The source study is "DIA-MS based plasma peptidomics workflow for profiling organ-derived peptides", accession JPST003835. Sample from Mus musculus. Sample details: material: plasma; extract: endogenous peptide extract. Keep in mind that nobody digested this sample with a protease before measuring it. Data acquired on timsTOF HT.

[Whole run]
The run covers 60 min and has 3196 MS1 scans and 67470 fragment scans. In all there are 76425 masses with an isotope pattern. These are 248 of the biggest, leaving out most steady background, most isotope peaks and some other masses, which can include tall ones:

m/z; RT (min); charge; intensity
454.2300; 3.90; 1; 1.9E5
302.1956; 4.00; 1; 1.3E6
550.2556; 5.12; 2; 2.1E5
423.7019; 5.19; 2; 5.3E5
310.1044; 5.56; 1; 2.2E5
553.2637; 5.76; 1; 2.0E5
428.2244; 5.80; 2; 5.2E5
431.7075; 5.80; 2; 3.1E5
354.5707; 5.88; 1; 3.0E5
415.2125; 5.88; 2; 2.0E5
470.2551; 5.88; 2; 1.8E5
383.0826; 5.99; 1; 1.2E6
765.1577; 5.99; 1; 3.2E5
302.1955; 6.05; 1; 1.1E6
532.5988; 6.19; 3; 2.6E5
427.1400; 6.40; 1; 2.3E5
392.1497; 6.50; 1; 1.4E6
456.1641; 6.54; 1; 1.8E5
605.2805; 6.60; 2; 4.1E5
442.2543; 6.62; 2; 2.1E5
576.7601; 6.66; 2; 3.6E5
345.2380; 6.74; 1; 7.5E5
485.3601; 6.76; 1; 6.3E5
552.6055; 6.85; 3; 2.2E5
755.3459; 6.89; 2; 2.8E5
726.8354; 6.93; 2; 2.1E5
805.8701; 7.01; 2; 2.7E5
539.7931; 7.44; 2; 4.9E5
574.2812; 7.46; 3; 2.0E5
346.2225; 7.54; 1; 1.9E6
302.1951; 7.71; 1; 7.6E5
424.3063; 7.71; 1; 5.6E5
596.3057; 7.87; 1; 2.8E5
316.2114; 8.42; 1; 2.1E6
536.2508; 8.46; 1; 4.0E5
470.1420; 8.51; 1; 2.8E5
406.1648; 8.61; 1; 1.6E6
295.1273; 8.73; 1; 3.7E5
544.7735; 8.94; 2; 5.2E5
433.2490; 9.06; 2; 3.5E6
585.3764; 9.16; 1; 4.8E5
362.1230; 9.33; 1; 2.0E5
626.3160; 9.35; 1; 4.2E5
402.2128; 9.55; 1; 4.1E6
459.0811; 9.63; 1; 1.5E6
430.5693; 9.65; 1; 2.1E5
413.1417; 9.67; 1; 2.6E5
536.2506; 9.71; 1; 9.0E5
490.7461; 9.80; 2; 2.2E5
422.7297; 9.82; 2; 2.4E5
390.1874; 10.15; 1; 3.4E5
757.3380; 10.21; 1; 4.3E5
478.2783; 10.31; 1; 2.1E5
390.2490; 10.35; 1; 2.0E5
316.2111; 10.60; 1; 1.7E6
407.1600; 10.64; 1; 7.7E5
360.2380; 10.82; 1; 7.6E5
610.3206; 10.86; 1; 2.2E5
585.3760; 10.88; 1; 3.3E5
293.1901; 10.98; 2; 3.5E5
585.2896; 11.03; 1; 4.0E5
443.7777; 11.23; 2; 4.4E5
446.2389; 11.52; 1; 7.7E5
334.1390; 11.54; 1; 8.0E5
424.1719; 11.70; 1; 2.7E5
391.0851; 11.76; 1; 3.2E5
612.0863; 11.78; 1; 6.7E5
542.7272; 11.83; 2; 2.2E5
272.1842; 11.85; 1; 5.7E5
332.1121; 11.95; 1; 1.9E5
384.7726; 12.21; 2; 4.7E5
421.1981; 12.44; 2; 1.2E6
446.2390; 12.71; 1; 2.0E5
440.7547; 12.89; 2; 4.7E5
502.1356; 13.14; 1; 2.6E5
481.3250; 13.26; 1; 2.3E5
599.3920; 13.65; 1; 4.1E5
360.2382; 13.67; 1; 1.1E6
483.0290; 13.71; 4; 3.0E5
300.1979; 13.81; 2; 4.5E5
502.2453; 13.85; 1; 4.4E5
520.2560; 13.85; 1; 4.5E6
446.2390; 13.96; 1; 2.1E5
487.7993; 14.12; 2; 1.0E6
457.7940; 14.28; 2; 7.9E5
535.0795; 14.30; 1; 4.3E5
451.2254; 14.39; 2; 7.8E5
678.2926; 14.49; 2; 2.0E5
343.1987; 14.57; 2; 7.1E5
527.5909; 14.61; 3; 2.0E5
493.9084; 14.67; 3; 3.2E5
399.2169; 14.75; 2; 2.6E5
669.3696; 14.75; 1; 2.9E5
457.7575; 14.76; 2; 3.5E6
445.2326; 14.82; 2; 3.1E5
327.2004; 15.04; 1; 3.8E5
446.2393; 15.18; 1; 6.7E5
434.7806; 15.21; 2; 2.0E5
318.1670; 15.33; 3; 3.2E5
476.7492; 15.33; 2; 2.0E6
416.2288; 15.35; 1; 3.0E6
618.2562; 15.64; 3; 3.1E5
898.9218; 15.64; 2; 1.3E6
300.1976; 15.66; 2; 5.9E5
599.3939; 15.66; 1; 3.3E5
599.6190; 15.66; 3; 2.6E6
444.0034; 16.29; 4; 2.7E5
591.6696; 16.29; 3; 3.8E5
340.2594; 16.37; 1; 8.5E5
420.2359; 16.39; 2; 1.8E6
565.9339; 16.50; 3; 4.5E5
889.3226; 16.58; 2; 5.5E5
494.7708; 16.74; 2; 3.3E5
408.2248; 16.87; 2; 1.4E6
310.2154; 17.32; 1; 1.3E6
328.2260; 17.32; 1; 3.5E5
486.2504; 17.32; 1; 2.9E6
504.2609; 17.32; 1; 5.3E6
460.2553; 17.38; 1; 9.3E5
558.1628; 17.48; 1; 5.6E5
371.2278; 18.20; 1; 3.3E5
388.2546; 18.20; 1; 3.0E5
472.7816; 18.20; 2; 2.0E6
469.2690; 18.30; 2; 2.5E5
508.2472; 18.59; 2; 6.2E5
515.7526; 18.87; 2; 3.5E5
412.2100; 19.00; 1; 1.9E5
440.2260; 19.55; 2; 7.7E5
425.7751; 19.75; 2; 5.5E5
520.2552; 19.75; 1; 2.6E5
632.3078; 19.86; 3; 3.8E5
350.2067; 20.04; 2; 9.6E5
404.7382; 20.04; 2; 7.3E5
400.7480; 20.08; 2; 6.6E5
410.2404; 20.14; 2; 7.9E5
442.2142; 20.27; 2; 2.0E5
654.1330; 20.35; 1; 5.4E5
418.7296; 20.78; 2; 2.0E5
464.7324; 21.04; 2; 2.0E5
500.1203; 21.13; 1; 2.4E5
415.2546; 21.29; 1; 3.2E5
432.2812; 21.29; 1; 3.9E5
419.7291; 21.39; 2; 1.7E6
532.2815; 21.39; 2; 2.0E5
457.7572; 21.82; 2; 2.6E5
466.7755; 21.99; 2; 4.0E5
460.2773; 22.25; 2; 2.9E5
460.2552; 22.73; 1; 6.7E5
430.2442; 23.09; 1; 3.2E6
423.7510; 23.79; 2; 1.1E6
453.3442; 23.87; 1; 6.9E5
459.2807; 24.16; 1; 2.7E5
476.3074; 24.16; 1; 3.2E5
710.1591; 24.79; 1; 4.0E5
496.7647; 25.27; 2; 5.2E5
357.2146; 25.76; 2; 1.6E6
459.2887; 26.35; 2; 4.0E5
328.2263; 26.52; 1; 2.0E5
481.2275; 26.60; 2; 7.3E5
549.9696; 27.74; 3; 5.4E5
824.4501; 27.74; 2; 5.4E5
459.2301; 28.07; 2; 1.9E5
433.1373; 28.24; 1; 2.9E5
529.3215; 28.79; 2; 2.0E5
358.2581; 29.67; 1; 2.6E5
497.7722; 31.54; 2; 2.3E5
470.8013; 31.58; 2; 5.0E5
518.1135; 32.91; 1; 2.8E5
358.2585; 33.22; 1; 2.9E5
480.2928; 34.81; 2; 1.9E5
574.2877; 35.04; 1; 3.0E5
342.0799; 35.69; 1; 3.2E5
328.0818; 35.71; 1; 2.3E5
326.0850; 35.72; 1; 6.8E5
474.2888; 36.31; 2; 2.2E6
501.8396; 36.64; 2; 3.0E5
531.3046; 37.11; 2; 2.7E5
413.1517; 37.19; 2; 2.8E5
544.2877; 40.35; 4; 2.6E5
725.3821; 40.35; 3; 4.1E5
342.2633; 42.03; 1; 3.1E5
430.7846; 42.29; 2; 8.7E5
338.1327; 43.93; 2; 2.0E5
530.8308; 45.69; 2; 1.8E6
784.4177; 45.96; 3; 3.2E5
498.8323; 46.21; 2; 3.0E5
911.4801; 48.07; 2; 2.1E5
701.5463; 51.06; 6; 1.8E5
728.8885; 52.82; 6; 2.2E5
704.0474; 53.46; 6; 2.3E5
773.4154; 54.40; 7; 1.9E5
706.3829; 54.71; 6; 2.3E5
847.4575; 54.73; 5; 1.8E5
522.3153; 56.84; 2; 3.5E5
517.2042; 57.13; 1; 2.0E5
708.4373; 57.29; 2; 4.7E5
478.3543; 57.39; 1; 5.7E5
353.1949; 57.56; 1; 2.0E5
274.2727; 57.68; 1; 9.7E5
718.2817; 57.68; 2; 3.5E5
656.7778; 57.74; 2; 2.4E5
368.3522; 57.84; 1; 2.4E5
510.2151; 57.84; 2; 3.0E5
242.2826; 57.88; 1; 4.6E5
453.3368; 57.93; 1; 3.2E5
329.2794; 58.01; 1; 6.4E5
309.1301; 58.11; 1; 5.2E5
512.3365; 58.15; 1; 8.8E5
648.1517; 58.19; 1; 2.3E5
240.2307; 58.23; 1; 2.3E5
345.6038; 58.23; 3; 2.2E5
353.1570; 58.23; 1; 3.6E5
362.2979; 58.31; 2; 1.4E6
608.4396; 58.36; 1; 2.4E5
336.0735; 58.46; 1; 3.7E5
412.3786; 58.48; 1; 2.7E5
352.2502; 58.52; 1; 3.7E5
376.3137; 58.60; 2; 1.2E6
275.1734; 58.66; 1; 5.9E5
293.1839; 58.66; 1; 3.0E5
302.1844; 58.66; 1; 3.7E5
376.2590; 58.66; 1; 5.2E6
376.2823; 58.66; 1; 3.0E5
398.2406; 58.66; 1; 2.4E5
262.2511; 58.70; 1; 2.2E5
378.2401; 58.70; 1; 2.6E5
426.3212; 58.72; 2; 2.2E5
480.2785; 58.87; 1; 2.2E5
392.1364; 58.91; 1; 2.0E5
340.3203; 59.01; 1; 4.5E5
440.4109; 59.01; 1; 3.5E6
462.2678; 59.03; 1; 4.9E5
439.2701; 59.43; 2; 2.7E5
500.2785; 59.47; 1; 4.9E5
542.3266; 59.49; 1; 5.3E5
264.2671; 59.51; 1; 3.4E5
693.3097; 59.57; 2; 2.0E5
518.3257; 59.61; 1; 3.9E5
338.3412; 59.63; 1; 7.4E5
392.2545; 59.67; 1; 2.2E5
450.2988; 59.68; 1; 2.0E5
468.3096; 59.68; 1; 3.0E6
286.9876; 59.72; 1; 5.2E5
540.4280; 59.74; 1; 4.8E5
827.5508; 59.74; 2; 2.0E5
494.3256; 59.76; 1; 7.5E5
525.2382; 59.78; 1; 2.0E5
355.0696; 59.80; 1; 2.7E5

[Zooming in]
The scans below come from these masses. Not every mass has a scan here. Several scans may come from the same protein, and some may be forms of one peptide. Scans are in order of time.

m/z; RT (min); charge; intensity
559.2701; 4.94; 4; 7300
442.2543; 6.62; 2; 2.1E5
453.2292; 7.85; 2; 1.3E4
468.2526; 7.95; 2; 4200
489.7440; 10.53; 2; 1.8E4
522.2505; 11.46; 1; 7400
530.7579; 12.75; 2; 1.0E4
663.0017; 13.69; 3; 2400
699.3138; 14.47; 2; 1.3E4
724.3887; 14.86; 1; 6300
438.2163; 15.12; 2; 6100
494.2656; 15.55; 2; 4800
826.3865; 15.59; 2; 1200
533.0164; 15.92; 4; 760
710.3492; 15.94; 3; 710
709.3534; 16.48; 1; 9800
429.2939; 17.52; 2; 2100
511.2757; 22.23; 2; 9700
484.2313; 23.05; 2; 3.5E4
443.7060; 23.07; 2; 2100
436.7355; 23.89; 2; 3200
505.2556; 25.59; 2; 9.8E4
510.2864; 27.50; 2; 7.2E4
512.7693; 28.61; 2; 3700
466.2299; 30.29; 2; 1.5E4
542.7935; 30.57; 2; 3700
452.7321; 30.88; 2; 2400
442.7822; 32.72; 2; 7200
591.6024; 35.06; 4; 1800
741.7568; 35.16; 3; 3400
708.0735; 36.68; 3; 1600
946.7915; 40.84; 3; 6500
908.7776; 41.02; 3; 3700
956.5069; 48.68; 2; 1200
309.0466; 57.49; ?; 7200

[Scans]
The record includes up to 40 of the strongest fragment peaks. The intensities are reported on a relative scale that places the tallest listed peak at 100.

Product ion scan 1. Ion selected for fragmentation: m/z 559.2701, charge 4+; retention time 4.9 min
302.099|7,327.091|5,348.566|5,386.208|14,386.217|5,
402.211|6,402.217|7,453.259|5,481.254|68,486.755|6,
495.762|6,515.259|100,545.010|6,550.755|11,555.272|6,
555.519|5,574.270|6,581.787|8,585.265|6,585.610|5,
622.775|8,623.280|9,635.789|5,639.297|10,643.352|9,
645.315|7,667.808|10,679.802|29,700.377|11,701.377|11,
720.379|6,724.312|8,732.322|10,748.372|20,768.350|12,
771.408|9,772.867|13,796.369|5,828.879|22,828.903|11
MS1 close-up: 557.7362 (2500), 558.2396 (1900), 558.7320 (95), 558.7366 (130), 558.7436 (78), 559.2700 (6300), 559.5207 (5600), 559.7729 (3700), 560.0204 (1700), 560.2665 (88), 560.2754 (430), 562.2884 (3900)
Peptide candidates:
#1 LNQSISQM[Oxidation]AGQSCVQLSISHS 60%
What each peak is:
  386.208 y7++
  643.352 b6
  732.322 y14++
  771.408 b7
  796.369 y15++

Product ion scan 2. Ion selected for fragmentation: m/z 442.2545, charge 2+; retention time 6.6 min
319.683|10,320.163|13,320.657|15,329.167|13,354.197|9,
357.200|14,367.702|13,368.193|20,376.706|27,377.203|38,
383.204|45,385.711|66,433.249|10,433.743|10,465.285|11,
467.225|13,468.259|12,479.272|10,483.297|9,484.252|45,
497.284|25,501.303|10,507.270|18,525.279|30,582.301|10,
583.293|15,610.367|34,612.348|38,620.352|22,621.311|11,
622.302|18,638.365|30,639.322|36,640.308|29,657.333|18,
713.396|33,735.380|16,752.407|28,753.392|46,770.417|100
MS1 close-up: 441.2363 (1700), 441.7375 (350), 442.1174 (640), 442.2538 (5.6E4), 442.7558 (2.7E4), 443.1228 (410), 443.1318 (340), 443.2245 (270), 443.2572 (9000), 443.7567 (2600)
Peptide candidates:
#1 LGTKTHNL 99%
What each peak is:
  319.683 b6++
  357.200 y6++
  367.702 b7-H2O++
  368.193 b7-NH3++
  376.706 b7++
  377.203 y7-NH3++
  383.204 y3
  385.711 y7++
  433.249 precursor-H2O++
  433.743 precursor-NH3++
  467.225 y4-NH3
  468.259 internal TKTH
  483.297 b5-H2O
  484.252 y4
  501.303 b5
  610.367 a6
  612.348 y5
  620.352 b6-H2O
  638.365 b6
  713.396 y6
  735.380 b7-NH3
  752.407 b7
  753.392 y7-NH3
  770.417 y7

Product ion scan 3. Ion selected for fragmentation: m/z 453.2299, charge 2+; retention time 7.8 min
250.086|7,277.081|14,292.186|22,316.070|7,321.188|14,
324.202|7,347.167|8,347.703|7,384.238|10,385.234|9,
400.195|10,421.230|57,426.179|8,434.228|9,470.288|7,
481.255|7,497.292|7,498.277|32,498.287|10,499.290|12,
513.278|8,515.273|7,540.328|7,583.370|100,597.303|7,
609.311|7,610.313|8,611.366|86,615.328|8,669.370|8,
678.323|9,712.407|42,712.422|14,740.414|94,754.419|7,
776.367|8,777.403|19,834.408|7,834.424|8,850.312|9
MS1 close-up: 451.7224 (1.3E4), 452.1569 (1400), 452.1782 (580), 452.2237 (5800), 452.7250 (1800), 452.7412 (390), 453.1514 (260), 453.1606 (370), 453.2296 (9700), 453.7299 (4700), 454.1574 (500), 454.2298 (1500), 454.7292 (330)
Peptide candidates:
#1 AGVRNIEM[Oxidation] 99%
What each peak is:
  277.081 y2-H2O
  384.238 b4
  421.230 precursor-CH4SO++
  470.288 a5
  481.255 b5-NH3
  498.277 b5
  513.278 internal RNIE
  583.370 a6
  611.366 b6
  678.323 y5
  740.414 b7
  777.403 y6
  834.408 y7

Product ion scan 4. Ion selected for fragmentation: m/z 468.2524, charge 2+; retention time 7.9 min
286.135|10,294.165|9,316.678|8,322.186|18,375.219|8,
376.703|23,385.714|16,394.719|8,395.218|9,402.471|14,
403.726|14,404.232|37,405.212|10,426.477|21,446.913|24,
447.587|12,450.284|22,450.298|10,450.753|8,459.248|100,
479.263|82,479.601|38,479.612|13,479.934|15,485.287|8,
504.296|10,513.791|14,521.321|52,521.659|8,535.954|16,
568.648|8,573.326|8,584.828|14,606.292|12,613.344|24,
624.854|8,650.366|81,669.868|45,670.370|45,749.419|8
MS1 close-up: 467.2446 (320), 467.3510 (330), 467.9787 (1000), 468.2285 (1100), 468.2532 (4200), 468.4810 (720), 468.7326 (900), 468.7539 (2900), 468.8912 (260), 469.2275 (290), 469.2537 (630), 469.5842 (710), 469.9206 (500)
Peptide candidates:
#1 EGVEAKRF 99%
What each peak is:
  286.135 b3
  316.678 y5-H2O++
  322.186 y2
  375.219 y6++
  376.703 b7-H2O++
  385.714 b7++
  394.719 y7-H2O++
  395.218 y7-NH3++
  403.726 y7++
  450.284 y3
  459.248 precursor-H2O++
  485.287 internal EAKR
  504.296 y4-NH3
  521.321 y4
  650.366 y5
  749.419 y6

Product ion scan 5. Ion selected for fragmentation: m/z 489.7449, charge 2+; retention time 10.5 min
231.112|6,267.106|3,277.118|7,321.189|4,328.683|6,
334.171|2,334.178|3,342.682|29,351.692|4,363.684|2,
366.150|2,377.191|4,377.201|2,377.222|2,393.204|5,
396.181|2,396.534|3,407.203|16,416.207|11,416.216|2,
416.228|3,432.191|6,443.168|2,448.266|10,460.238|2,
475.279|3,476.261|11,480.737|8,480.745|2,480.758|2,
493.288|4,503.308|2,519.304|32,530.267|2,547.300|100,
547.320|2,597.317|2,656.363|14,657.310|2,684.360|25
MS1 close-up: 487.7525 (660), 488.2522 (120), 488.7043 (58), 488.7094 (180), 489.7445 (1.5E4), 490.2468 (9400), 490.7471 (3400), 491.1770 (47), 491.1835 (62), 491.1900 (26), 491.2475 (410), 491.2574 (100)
Peptide candidates:
#1 RGYVAHEF 99%
What each peak is:
  277.118 y2-H2O
  334.171 b6-NH3++
  334.178 internal YVA
  342.682 b6++
  377.191 b3
  407.203 b7++
  432.191 y3
  448.266 a4
  476.261 b4
  480.737 precursor-H2O++
  519.304 a5
  530.267 b5-NH3
  547.300 b5
  656.363 a6
  684.360 b6

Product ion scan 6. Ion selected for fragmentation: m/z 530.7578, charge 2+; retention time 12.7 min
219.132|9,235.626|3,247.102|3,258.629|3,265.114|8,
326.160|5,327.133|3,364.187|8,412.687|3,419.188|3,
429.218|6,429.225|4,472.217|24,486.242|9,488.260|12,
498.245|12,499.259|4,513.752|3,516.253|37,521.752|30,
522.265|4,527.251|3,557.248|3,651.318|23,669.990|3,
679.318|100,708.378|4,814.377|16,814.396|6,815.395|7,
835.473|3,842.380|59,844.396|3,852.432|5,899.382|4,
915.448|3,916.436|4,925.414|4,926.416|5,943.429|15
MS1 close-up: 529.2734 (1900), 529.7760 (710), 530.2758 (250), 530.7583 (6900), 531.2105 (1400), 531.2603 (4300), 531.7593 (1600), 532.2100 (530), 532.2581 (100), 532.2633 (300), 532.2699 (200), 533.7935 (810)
Peptide candidates:
#1 RGSQSYYTV 99%
What each peak is:
  219.132 y2
  258.629 b5++
  327.133 internal YY
  364.187 y3-H2O
  412.687 b7-H2O++
  429.218 b4
  472.217 b8++
  488.260 a5
  498.245 b5-H2O
  516.253 b5
  521.752 precursor-H2O++
  527.251 y4-H2O
  651.318 a6
  679.318 b6
  842.380 b7
  925.414 b8-H2O
  926.416 b8-NH3
  943.429 b8

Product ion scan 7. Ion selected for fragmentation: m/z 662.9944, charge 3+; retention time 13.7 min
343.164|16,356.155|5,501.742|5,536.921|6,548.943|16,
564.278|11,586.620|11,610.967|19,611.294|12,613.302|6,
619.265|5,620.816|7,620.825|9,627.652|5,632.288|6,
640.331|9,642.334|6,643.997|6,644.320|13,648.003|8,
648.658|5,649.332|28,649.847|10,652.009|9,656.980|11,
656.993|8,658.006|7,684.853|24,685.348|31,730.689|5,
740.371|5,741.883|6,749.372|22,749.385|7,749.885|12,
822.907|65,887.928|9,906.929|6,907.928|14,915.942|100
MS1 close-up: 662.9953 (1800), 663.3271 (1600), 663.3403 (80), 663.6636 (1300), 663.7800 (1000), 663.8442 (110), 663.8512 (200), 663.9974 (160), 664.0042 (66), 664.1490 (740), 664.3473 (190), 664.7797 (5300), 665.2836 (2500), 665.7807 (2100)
Peptide candidates:
#1 GVGEFEAGISKNGQTREHA 99%
What each peak is:
  343.164 b4
  356.155 y3
  564.278 y10++
  613.302 y5
  619.265 b6
  620.825 y11++
  640.331 y12-H2O++
  649.332 y12++
  656.993 precursor-H2O+++
  684.853 y13++
  740.371 y14-H2O++
  749.372 y14++
  822.907 y15++
  906.929 y17-H2O++
  915.942 y17++

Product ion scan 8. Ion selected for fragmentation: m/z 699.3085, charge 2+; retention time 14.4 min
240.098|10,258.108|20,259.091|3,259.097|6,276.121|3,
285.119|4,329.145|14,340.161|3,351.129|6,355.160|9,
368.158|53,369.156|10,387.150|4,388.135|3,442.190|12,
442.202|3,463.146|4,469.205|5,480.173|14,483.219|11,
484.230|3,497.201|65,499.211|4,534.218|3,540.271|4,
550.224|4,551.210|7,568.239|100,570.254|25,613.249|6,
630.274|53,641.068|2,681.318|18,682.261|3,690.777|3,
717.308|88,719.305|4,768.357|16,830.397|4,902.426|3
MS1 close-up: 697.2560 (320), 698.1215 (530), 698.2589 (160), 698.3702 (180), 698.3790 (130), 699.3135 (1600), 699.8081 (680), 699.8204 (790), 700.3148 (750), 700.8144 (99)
Peptide candidates:
#1 [Gln->pyro-Glu]-QQQEAISPQEQE 90%
What each peak is:
  240.098 b2
  258.108 y2-H2O
  259.091 y2-NH3
  276.121 y2
  329.145 internal QEA
  340.161 a3
  351.129 b3-NH3
  355.160 internal PQE
  368.158 b3
  387.150 y3-H2O
  388.135 y3-NH3
  469.205 a4
  480.173 b4-NH3
  483.219 internal PQEQ
  497.201 b4
  550.224 b5-H2O
  551.210 b5-NH3
  568.239 b5
  613.249 y5-NH3
  630.274 y5
  681.318 b6
  717.308 y6
  768.357 b7
  830.397 y7

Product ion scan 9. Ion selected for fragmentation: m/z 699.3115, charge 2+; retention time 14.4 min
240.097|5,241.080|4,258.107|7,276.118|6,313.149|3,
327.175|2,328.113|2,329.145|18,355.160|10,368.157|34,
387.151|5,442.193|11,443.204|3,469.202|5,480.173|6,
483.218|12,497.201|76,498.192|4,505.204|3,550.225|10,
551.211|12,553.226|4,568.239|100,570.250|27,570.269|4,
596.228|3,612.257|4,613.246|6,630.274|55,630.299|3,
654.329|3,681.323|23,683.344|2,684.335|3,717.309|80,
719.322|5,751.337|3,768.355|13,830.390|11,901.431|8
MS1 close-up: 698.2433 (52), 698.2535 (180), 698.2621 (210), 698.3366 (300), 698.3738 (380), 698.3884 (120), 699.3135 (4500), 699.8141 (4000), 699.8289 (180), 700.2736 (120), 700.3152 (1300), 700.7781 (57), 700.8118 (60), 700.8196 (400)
Same precursor as scan 8 and at about the same time. Shared peaks include that scan's b4, b5, b6, b7, y2, y5, y6 and y7.
Peptide candidates:
#1 [Gln->pyro-Glu]-QQQEAISPQEQE 99%
What each peak is:
  240.097 b2
  258.107 y2-H2O
  276.118 y2
  313.149 internal SPQ
  329.145 internal QEA
  355.160 internal PQE
  368.157 b3
  387.151 y3-H2O
  442.193 internal SPQE
  469.202 a4
  480.173 b4-NH3
  483.218 internal PQEQ
  497.201 b4
  550.225 b5-H2O
  551.211 b5-NH3
  568.239 b5
  612.257 y5-H2O
  613.246 y5-NH3
  630.274 y5
  681.323 b6
  717.309 y6
  751.337 b7-NH3
  768.355 b7
  830.390 y7
  901.431 y8

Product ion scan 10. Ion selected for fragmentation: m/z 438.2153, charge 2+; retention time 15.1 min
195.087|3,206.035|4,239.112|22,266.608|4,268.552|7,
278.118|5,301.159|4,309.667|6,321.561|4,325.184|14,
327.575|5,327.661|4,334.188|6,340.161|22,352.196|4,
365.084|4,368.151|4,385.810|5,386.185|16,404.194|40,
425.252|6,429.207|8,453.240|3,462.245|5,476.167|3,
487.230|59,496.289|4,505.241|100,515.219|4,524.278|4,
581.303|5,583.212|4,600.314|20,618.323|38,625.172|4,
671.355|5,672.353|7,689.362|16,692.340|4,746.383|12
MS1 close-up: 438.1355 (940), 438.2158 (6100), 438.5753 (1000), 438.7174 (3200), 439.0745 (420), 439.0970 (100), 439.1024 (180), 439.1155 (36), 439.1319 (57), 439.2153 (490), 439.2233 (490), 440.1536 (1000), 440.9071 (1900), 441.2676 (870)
Peptide candidates:
#1 EGAITHTF 95%
What each peak is:
  239.112 internal TH
  309.667 y5++
  334.188 internal ITH-H2O
  340.161 internal THT
  352.196 internal ITH
  386.185 y3-H2O
  404.194 y3
  487.230 y4-H2O
  505.241 y4
  600.314 y5-H2O
  618.323 y5
  671.355 y6-H2O
  689.362 y6
  692.340 b7-H2O
  746.383 y7

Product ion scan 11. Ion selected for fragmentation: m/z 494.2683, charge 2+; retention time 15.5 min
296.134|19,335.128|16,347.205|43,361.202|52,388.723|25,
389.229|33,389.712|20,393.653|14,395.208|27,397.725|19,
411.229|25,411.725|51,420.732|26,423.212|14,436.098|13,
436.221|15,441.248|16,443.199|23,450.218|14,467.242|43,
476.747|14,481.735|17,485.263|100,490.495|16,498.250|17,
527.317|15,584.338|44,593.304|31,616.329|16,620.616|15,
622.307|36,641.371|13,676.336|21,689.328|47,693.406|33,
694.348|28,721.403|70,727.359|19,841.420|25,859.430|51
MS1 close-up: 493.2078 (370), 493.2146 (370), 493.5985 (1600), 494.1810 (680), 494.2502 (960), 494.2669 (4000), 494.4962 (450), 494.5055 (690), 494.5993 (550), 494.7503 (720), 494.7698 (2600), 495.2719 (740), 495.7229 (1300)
Peptide candidates:
#1 KGIEVGHTF 99%
What each peak is:
  296.134 internal GHT
  361.202 b7++
  411.725 b8++
  443.199 y4-H2O
  485.263 precursor-H2O++
  527.317 b5
  584.338 b6
  689.328 y6
  693.406 a7
  721.403 b7
  841.420 y8-H2O
  859.430 y8

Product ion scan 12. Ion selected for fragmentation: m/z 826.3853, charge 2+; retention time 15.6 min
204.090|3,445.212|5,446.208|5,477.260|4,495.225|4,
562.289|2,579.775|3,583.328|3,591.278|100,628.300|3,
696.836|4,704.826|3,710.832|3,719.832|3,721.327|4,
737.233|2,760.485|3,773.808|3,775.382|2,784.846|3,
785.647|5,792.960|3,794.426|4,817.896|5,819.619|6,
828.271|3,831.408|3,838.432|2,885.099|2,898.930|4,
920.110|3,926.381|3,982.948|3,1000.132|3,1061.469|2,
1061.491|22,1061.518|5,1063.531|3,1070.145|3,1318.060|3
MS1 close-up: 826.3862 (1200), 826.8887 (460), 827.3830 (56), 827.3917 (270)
Peptide candidates:
#1 VGVNKMDSTEPPYSQ 90%
What each peak is:
  579.775 b11++
  591.278 y5
  628.300 b12++
  831.408 b8
  1061.491 b10

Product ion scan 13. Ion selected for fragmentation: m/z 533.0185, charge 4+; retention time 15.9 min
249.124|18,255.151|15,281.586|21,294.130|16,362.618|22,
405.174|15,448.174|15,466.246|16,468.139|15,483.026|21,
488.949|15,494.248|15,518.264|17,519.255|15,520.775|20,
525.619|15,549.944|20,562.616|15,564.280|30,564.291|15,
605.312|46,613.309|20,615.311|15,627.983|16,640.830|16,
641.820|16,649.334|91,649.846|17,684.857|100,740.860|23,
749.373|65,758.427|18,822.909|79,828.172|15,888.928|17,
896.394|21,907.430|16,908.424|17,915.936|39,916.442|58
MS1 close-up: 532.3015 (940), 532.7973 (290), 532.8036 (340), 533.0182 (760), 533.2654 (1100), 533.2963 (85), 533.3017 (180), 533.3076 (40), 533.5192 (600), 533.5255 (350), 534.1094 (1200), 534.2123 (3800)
Against scan 7, this peptide measures about 142.08 Da heavier. Recurring here: that scan's y5, y10++, y12++, y13++, y14++, y15++ and y17++.
Peptide candidates:
#1 AAGVGEFEAGISKNGQTREHA 90%
What each peak is:
  405.174 internal FEAG
  494.248 y4-H2O
  520.775 y9++
  564.280 y10++
  613.309 y5
  640.830 y12-NH3++
  649.334 y12++
  684.857 y13++
  740.860 y14-NH3++
  749.373 y14++
  822.909 y15++
  907.430 y17-NH3++
  915.936 y17++
  916.442 y17++ isotope

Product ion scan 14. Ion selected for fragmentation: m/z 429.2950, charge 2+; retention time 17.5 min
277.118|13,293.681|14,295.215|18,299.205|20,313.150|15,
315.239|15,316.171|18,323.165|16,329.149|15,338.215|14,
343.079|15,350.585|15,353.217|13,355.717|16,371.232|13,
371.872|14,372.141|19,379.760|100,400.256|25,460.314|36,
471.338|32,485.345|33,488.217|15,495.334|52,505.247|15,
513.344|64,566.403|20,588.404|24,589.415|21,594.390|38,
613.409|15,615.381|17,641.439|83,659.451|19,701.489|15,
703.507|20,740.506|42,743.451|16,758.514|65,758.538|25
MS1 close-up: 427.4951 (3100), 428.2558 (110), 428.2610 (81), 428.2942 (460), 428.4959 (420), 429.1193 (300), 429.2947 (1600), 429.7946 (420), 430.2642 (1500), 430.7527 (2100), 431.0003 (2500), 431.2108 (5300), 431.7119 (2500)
Peptide candidates:
#1 VGIKTIKV 95%
What each peak is:
  299.205 internal GIK
  379.760 y7++
  400.256 internal GIKT
  460.314 y4
  588.404 y5
  594.390 b6-H2O
  701.489 y6
  740.506 b7
  758.514 y7

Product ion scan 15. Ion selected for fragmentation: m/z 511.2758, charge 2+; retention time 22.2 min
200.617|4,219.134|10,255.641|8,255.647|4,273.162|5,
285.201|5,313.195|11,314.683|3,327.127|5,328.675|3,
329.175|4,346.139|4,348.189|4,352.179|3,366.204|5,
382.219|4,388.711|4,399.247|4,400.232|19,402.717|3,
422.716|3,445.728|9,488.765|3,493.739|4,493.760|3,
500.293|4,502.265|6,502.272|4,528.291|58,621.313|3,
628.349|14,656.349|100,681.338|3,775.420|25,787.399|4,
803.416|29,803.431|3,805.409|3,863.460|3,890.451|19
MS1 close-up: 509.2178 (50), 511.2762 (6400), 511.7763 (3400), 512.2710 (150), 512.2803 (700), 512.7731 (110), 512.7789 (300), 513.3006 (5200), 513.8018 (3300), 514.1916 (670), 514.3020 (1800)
Peptide candidates:
#1 RGVSQQFSL 99%
What each peak is:
  200.617 b4++
  219.134 y2
  255.641 b5-H2O++
  285.201 a3
  313.195 b3
  328.675 b6++
  348.189 y3-H2O
  366.204 y3
  382.219 b4-H2O
  400.232 b4
  445.728 b8++
  500.293 a5
  502.272 precursor-H2O++
  528.291 b5
  628.349 a6
  656.349 b6
  775.420 a7
  803.416 b7
  890.451 b8

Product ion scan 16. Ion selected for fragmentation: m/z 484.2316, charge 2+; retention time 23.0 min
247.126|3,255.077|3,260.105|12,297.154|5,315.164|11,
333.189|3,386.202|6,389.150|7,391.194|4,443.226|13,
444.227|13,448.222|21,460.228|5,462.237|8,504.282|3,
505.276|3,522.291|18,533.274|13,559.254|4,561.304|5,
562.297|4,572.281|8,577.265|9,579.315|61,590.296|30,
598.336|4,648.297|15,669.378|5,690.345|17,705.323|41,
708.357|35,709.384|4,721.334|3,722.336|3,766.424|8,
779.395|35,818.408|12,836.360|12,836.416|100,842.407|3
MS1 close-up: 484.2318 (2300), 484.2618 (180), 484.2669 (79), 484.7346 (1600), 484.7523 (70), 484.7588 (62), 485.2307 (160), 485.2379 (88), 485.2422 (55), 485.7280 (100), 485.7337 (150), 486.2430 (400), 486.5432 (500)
Peptide candidates:
#1 MGAEGKFDL 99%
What each peak is:
  247.126 y2
  260.105 b3
  297.154 internal EGK-H2O
  315.164 internal EGK
  386.202 internal AEGK
  389.150 b4
  448.222 internal GKFD
  462.237 internal EGKF
  504.282 y4-H2O
  522.291 y4
  561.304 y5-H2O
  579.315 y5
  690.345 y6-H2O
  708.357 y6
  721.334 b7
  779.395 y7
  818.408 y8-H2O
  836.360 b8
  836.416 y8

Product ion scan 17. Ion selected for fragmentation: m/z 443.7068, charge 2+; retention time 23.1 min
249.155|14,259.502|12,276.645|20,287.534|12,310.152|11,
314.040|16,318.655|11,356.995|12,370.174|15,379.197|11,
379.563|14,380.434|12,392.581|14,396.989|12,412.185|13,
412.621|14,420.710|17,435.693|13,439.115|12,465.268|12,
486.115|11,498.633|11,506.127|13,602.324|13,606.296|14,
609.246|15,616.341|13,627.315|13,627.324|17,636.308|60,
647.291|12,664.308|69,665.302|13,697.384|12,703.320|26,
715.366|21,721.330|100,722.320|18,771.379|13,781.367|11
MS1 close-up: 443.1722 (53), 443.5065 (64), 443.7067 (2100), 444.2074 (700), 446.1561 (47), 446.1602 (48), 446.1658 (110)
Peptide candidates:
#1 DGSRTFGF 98%
What each peak is:
  370.174 y3
  627.324 y5
  636.308 a6
  647.291 b6-NH3
  664.308 b6
  703.320 b7-H2O
  721.330 b7
  771.379 y7

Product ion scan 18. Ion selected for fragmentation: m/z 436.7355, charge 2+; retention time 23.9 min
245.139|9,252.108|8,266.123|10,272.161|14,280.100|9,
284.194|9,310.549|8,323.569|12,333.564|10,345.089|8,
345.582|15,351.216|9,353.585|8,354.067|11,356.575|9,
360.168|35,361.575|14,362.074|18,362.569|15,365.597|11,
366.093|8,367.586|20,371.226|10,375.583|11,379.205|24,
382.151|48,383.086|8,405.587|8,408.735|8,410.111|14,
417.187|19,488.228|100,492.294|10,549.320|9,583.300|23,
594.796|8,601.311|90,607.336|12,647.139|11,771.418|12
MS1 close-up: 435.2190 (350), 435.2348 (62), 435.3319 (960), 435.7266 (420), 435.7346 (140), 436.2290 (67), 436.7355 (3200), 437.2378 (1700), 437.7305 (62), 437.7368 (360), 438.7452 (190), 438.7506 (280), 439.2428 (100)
Peptide candidates:
#1 TGLIAGHGF 90%
What each peak is:
  252.108 internal GHG
  272.161 b3
  360.168 y3
  417.187 y4
  488.228 y5
  601.311 y6
  771.418 y8

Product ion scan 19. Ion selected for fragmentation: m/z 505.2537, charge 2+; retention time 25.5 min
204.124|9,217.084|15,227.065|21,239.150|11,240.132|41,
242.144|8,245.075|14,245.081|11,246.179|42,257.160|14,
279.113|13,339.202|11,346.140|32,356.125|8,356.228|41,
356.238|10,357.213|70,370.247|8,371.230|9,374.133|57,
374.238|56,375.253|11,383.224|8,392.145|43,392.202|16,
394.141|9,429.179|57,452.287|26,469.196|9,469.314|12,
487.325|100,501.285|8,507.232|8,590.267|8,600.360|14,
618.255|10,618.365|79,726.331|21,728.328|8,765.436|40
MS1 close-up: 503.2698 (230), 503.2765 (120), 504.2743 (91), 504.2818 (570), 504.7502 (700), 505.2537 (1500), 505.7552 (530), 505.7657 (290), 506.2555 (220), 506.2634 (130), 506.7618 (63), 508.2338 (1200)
Peptide candidates:
#1 EDFMIQKV 99%
What each peak is:
  217.084 a2
  227.065 b2-H2O
  245.075 b2
  246.179 y2
  257.160 internal QK
  356.228 y3-H2O
  357.213 y3-NH3
  370.247 internal IQK
  374.133 b3-H2O
  374.238 y3
  383.224 y6++
  392.145 b3
  392.202 internal FMI
  394.141 internal DFM
  469.314 y4-H2O
  487.325 y4
  501.285 internal MIQK
  618.255 b5-H2O
  618.365 y5
  765.436 y6

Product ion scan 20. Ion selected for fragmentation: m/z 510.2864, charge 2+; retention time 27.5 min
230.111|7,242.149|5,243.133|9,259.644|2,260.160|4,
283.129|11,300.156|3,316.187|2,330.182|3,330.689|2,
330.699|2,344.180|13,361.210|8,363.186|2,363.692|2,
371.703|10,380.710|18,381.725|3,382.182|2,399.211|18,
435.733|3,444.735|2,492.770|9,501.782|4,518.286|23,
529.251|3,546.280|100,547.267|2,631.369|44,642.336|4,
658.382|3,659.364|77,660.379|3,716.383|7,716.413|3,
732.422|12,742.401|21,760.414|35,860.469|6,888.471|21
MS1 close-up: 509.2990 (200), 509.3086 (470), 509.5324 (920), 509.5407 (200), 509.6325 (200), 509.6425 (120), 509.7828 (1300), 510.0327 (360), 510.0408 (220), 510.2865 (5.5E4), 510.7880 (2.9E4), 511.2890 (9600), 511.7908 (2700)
Peptide candidates:
#1 RGANFITQI 99%
What each peak is:
  242.149 y2-H2O
  243.133 y2-NH3
  260.160 y2
  330.182 b6++
  344.180 y3-NH3
  361.210 y3
  371.703 b7-H2O++
  380.710 b7++
  382.182 b4-NH3
  399.211 b4
  435.733 b8-H2O++
  444.735 b8++
  518.286 a5
  529.251 b5-NH3
  546.280 b5
  631.369 a6
  642.336 b6-NH3
  659.364 b6
  732.422 a7
  742.401 b7-H2O
  760.414 b7
  888.471 b8

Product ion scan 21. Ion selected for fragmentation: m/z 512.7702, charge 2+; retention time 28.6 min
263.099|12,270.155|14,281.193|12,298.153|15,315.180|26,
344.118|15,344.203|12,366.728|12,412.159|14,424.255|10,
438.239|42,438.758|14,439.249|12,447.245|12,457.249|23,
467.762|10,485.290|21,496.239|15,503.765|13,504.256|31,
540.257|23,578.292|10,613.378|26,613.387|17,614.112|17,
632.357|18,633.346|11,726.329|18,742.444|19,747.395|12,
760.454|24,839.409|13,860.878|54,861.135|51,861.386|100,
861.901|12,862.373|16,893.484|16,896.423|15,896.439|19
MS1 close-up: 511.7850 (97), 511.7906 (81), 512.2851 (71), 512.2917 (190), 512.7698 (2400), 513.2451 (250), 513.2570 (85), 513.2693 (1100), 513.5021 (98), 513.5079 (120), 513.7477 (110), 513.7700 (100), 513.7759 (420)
Peptide candidates:
#1 KGLWKFDM 99%
What each peak is:
  281.193 b3-H2O
  412.159 y3
  438.239 b7++
  485.290 b4
  503.765 precursor-H2O++
  504.256 precursor-NH3++
  540.257 y4
  613.378 b5
  726.329 y5
  742.444 b6-H2O
  760.454 b6
  839.409 y6
  896.439 y7

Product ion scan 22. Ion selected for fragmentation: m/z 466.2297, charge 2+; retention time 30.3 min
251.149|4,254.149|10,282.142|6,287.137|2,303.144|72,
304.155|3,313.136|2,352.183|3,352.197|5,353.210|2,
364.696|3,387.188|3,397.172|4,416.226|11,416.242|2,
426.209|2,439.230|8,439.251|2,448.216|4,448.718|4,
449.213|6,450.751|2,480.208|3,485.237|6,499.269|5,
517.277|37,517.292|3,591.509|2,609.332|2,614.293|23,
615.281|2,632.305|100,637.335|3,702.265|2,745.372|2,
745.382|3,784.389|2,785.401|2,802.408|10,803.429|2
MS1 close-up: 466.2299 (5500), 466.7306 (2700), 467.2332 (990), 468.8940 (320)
Peptide candidates:
#1 EGIDTLHF 99%
What each peak is:
  251.149 internal LH
  282.142 b3-H2O
  303.144 y2
  352.197 internal TLH
  387.188 internal GIDT
  397.172 b4-H2O
  416.226 y3
  499.269 y4-H2O
  517.277 y4
  614.293 y5-H2O
  632.305 y5
  745.382 y6
  784.389 y7-H2O
  802.408 y7

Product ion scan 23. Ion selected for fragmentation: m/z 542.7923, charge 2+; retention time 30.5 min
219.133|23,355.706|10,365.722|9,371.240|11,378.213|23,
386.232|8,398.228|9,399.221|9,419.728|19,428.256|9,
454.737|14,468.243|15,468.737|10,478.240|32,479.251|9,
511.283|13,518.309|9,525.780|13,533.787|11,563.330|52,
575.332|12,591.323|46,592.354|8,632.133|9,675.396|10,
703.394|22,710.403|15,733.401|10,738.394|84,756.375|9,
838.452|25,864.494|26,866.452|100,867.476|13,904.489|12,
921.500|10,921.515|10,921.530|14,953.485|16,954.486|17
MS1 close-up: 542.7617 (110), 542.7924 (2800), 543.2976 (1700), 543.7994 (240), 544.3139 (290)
Peptide candidates:
#1 YGTRLFQSL 99%
What each peak is:
  219.133 y2
  371.240 internal TRL
  468.243 b8-H2O++
  468.737 b8-NH3++
  478.240 b4
  518.309 internal TRLF
  533.787 precursor-H2O++
  563.330 a5
  591.323 b5
  710.403 a6
  738.394 b6
  838.452 a7
  864.494 y7
  866.452 b7
  904.489 y8-NH3
  921.515 y8
  953.485 b8
  954.486 b8 isotope

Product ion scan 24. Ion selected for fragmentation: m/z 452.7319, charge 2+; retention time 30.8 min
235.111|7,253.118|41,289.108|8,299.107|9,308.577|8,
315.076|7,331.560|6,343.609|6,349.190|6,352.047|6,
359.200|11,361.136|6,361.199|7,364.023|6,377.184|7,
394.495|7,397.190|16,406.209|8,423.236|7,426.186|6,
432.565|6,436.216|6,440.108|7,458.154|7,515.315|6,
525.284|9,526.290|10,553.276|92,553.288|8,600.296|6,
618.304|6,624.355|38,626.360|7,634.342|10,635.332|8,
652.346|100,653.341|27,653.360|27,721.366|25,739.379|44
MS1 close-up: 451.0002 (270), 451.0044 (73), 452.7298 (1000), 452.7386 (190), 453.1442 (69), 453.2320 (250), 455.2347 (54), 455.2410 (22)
Peptide candidates:
#1 KGYGFVSF 90%
What each peak is:
  235.111 y2-H2O
  253.118 y2
  349.190 b3
  406.209 b4
  525.284 a5
  553.276 b5
  624.355 a6
  634.342 b6-H2O
  652.346 b6
  721.366 b7-H2O
  739.379 b7

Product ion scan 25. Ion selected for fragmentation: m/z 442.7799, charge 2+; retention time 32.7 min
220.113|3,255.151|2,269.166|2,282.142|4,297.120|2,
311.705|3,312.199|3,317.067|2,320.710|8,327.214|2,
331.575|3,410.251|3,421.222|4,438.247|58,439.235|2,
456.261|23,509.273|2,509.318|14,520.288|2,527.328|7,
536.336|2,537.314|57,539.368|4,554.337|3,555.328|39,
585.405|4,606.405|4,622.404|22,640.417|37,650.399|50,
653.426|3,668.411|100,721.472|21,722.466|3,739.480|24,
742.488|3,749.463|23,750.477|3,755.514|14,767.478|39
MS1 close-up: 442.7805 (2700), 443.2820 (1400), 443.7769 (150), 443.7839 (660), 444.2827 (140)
Peptide candidates:
#1 EGLRVLVV 99%
What each peak is:
  282.142 b3-H2O
  327.214 internal GLR
  438.247 b4-H2O
  439.235 b4-NH3
  456.261 b4
  527.328 a5
  537.314 b5-H2O
  555.328 b5
  585.405 y5
  640.417 a6
  650.399 b6-H2O
  668.411 b6
  739.480 a7
  749.463 b7-H2O
  755.514 y7
  767.478 b7

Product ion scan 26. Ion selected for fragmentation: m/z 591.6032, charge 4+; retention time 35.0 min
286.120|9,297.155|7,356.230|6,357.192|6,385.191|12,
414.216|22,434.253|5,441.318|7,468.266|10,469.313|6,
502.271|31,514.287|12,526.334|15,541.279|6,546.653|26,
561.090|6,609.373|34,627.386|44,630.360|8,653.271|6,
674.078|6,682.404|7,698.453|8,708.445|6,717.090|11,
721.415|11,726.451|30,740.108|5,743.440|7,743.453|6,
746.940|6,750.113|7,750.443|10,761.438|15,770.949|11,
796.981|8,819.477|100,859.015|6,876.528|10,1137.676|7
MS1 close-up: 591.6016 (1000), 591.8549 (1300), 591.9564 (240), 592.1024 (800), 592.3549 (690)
Peptide candidates:
#1 KIGGIGTVPVGRVETGVLKPGMVV 99%
What each peak is:
  286.120 internal PGM
  356.230 b4
  385.191 internal PGMV
  414.216 internal KPGM
  441.318 a5
  469.313 b5
  502.271 y5
  526.334 b6
  546.653 y16+++
  609.373 b7-H2O
  627.386 b7
  630.360 y6
  682.404 b14++
  698.453 a8
  708.445 b8-H2O
  721.415 y14++
  726.451 b8
  743.453 y7
  761.438 b16++
  770.949 y15++
  819.477 y16++
  859.015 b18-NH3++

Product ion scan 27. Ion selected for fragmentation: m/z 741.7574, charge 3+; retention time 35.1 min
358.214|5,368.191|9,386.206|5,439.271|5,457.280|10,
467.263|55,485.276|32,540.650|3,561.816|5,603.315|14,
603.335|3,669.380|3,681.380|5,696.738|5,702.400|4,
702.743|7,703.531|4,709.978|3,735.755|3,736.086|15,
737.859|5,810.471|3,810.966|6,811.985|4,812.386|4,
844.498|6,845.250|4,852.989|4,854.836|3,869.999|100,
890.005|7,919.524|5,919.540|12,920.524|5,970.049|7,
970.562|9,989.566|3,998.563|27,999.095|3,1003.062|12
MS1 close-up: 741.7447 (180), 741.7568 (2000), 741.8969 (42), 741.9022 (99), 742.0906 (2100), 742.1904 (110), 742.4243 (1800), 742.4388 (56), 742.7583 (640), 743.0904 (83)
Peptide candidates:
#1 GGIGTVPVGRVETGVLKPGMVVT 90%
What each peak is:
  368.191 b5-H2O
  386.206 b5
  467.263 b6-H2O
  485.276 b6
  561.816 b12++
  603.315 y6
  603.335 b13-H2O++
  681.380 b8
  735.755 precursor-H2O+++
  736.086 precursor-NH3+++
  810.966 b17++
  844.498 y8
  869.999 y17++
  919.540 y18++
  970.049 y19++
  989.566 y20-H2O++
  998.563 y20++
  1003.062 b21++

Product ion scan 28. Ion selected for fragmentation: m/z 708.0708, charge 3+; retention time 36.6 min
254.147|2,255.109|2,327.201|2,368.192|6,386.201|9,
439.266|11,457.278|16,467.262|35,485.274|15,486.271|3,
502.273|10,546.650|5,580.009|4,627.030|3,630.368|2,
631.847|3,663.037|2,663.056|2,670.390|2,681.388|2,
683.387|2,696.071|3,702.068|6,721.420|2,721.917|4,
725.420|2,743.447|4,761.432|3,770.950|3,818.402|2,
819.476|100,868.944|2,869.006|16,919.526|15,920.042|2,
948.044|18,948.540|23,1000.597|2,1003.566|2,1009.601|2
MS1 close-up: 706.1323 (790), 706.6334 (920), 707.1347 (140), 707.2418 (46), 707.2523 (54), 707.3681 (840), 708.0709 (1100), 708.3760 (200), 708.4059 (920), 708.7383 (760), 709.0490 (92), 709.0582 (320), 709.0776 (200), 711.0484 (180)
Compared with scan 27, this peptide measures about 101.06 Da lighter. The peaks in common include that scan's b5, b6 and b8. Moved by the same mass, divided by the ion's charge: that scan's y8 to 743.447 (y7 here), y17++ to 819.476 (y16++ here), y18++ to 869.006 (y17++ here), y19++ to 919.526 (y18++ here), y20++ to 948.044 (y19++ here).
Peptide candidates:
#1 GGIGTVPVGRVETGVLKPGMVV 90%
What each peak is:
  368.192 b5-H2O
  386.201 b5
  457.278 a6
  467.262 b6-H2O
  485.274 b6
  486.271 internal RVET
  502.273 y5
  630.368 y6
  631.847 b14-H2O++
  681.388 b8
  702.068 precursor-H2O+++
  721.420 y14++
  743.447 y7
  770.950 y15++
  819.476 y16++
  869.006 y17++
  919.526 y18++
  948.044 y19++
  948.540 y19++ isotope
  1000.597 y10

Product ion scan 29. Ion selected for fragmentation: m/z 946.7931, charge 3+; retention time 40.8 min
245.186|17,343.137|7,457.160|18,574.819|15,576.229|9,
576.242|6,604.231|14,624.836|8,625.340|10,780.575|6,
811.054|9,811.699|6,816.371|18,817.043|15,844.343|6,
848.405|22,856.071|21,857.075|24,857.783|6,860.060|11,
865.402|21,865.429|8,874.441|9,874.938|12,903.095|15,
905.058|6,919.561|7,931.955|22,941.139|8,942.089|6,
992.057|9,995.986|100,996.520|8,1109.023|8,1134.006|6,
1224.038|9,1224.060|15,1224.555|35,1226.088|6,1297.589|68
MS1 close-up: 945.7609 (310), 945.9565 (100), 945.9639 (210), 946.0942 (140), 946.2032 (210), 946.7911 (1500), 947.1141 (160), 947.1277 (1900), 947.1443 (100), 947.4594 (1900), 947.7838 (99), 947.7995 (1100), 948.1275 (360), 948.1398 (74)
Peptide candidates:
#1 NYKPFDRILTEQNQDQPEDDFII 90%
What each peak is:
  245.186 y2
  624.836 b10++
  625.340 b10++ isotope
  848.405 y7
  865.429 b14-H2O++
  874.441 b14++
  874.938 b14++ isotope
  931.955 b15++
  995.986 b16++
  1109.023 b18++
  1224.060 b20++
  1224.555 b20++ isotope
  1297.589 b21++

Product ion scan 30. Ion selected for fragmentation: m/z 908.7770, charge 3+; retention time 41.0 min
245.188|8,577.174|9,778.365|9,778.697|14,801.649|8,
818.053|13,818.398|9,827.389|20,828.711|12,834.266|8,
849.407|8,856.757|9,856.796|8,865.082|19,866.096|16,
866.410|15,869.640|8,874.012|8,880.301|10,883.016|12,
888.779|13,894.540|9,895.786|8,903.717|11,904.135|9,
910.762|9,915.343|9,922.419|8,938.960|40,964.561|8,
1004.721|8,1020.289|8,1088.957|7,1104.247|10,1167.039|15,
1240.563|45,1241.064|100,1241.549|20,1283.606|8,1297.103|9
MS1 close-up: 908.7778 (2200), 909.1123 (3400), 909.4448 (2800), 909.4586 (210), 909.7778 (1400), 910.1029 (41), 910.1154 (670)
Relative to scan 29, this peptide measures about 114.05 Da lighter. Recurring here: scan 29's y2. Shifted by that mass, divided by the ion's charge: scan 29's b16++ to 938.960 (b15++ here), b20++ to 1167.039 (b19++ here), b21++ to 1240.563 (b20++ here).
Peptide candidates:
#1 YKPFDRILTEQNQDQPEDDFII 60%
What each peak is:
  245.188 y2
  866.410 b14-NH3++
  938.960 b15++
  1167.039 b19++
  1240.563 b20++
  1241.064 b20++ isotope
  1297.103 b21++

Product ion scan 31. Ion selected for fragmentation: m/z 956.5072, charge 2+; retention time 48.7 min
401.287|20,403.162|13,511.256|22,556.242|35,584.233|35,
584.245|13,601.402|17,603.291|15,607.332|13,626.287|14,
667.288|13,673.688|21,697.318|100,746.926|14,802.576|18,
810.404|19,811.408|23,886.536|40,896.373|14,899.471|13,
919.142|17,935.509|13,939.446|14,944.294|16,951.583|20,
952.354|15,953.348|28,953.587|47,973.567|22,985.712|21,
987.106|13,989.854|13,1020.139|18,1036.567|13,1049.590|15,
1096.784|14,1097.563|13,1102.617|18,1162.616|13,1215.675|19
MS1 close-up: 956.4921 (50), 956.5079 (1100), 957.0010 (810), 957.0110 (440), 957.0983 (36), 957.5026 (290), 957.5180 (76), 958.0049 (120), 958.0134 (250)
Peptide candidates:
#1 ADSFYIIESGEVSILIR 90%
What each peak is:
  401.287 y3
  403.162 b4-H2O
  511.256 internal SFYI
  556.242 a5
  584.233 b5
  601.402 y5
  697.318 b6
  810.404 b7
  886.536 y8
  939.446 b8
  973.567 y9
  1102.617 y10

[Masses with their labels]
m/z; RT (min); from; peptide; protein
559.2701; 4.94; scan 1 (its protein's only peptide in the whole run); LNQSISQM[Oxidation]AGQSCVQLSISHS (uncertain); Usf3, if the peptide is right (rests on one peptide)
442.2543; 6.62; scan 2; LGTKTHNL; Upp2
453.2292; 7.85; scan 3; AGVRNIEM[Oxidation]; Upp2 (or a close relative)
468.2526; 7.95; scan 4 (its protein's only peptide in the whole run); EGVEAKRF; Fabp2 (rests on one peptide)
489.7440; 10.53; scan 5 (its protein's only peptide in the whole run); RGYVAHEF; Gldc (rests on one peptide)
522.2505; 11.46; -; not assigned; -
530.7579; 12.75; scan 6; RGSQSYYTV; Smarca2
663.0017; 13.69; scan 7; GVGEFEAGISKNGQTREHA; Eef1a1 (or a close relative)
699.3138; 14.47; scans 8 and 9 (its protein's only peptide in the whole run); [Gln->pyro-Glu]-QQQEAISPQEQE; Col6a2 (rests on one peptide)
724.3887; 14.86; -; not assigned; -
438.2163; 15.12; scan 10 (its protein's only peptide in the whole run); EGAITHTF; Rps6kb2 (rests on one peptide)
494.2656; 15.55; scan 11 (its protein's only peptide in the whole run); KGIEVGHTF; Pars2 (rests on one peptide)
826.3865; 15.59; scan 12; VGVNKMDSTEPPYSQ; Eef1a1
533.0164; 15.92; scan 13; AAGVGEFEAGISKNGQTREHA; Eef1a1 (or a close relative)
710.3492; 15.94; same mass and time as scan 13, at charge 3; AAGVGEFEAGISKNGQTREHA; Eef1a1 (or a close relative)
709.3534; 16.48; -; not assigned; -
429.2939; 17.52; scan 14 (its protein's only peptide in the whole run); VGIKTIKV; Polr2e (rests on one peptide)
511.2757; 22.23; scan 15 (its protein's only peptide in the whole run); RGVSQQFSL; Mgrn1 (rests on one peptide)
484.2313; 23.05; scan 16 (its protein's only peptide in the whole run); MGAEGKFDL; Hectd1 (rests on one peptide)
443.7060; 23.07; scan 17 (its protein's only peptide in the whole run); DGSRTFGF; Dennd5a (rests on one peptide)
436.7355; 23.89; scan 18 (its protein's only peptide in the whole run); TGLIAGHGF; Fbxo31 (rests on one peptide)
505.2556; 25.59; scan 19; EDFMIQKV; Cyp2a12
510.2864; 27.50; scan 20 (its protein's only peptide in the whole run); RGANFITQI; Dpm1 (rests on one peptide)
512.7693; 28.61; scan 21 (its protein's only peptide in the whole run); KGLWKFDM; Cyp3a11 (or a close relative) (rests on one peptide)
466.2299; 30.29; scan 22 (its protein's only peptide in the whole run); EGIDTLHF; Cnot8 (rests on one peptide)
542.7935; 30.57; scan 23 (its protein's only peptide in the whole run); YGTRLFQSL; Man2a1 (rests on one peptide)
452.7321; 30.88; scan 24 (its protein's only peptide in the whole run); KGYGFVSF; Rbm42 (or a close relative) (rests on one peptide)
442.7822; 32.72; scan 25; EGLRVLVV; Atp9a
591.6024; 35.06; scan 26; KIGGIGTVPVGRVETGVLKPGMVV; Eef1a1
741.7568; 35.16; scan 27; GGIGTVPVGRVETGVLKPGMVVT; Eef1a1
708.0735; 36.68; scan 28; GGIGTVPVGRVETGVLKPGMVV; Eef1a1
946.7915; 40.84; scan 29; NYKPFDRILTEQNQDQPEDDFII; Srgn
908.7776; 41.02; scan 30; YKPFDRILTEQNQDQPEDDFII (uncertain); Srgn, if the peptide is right
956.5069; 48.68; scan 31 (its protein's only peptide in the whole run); ADSFYIIESGEVSILIR; Prkar2a (rests on one peptide)
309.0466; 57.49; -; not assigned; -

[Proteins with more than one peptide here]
- Scans 2 and 3: 2 peptides of Uridine phosphorylase 2 (Upp2, Q8CGR7). These scans cover residues 45-52 and 248-255 of its 320 residues. 1 of the peptides could also come from a close relative.
- Scans 7, 12, 13, 26, 27 and 28: 6 peptides of Elongation factor 1-alpha 1 (Eef1a1, P10126). These scans cover residues 117-137, 150-164 and 255-279 of its 462 residues. 2 of the peptides could also come from a close relative.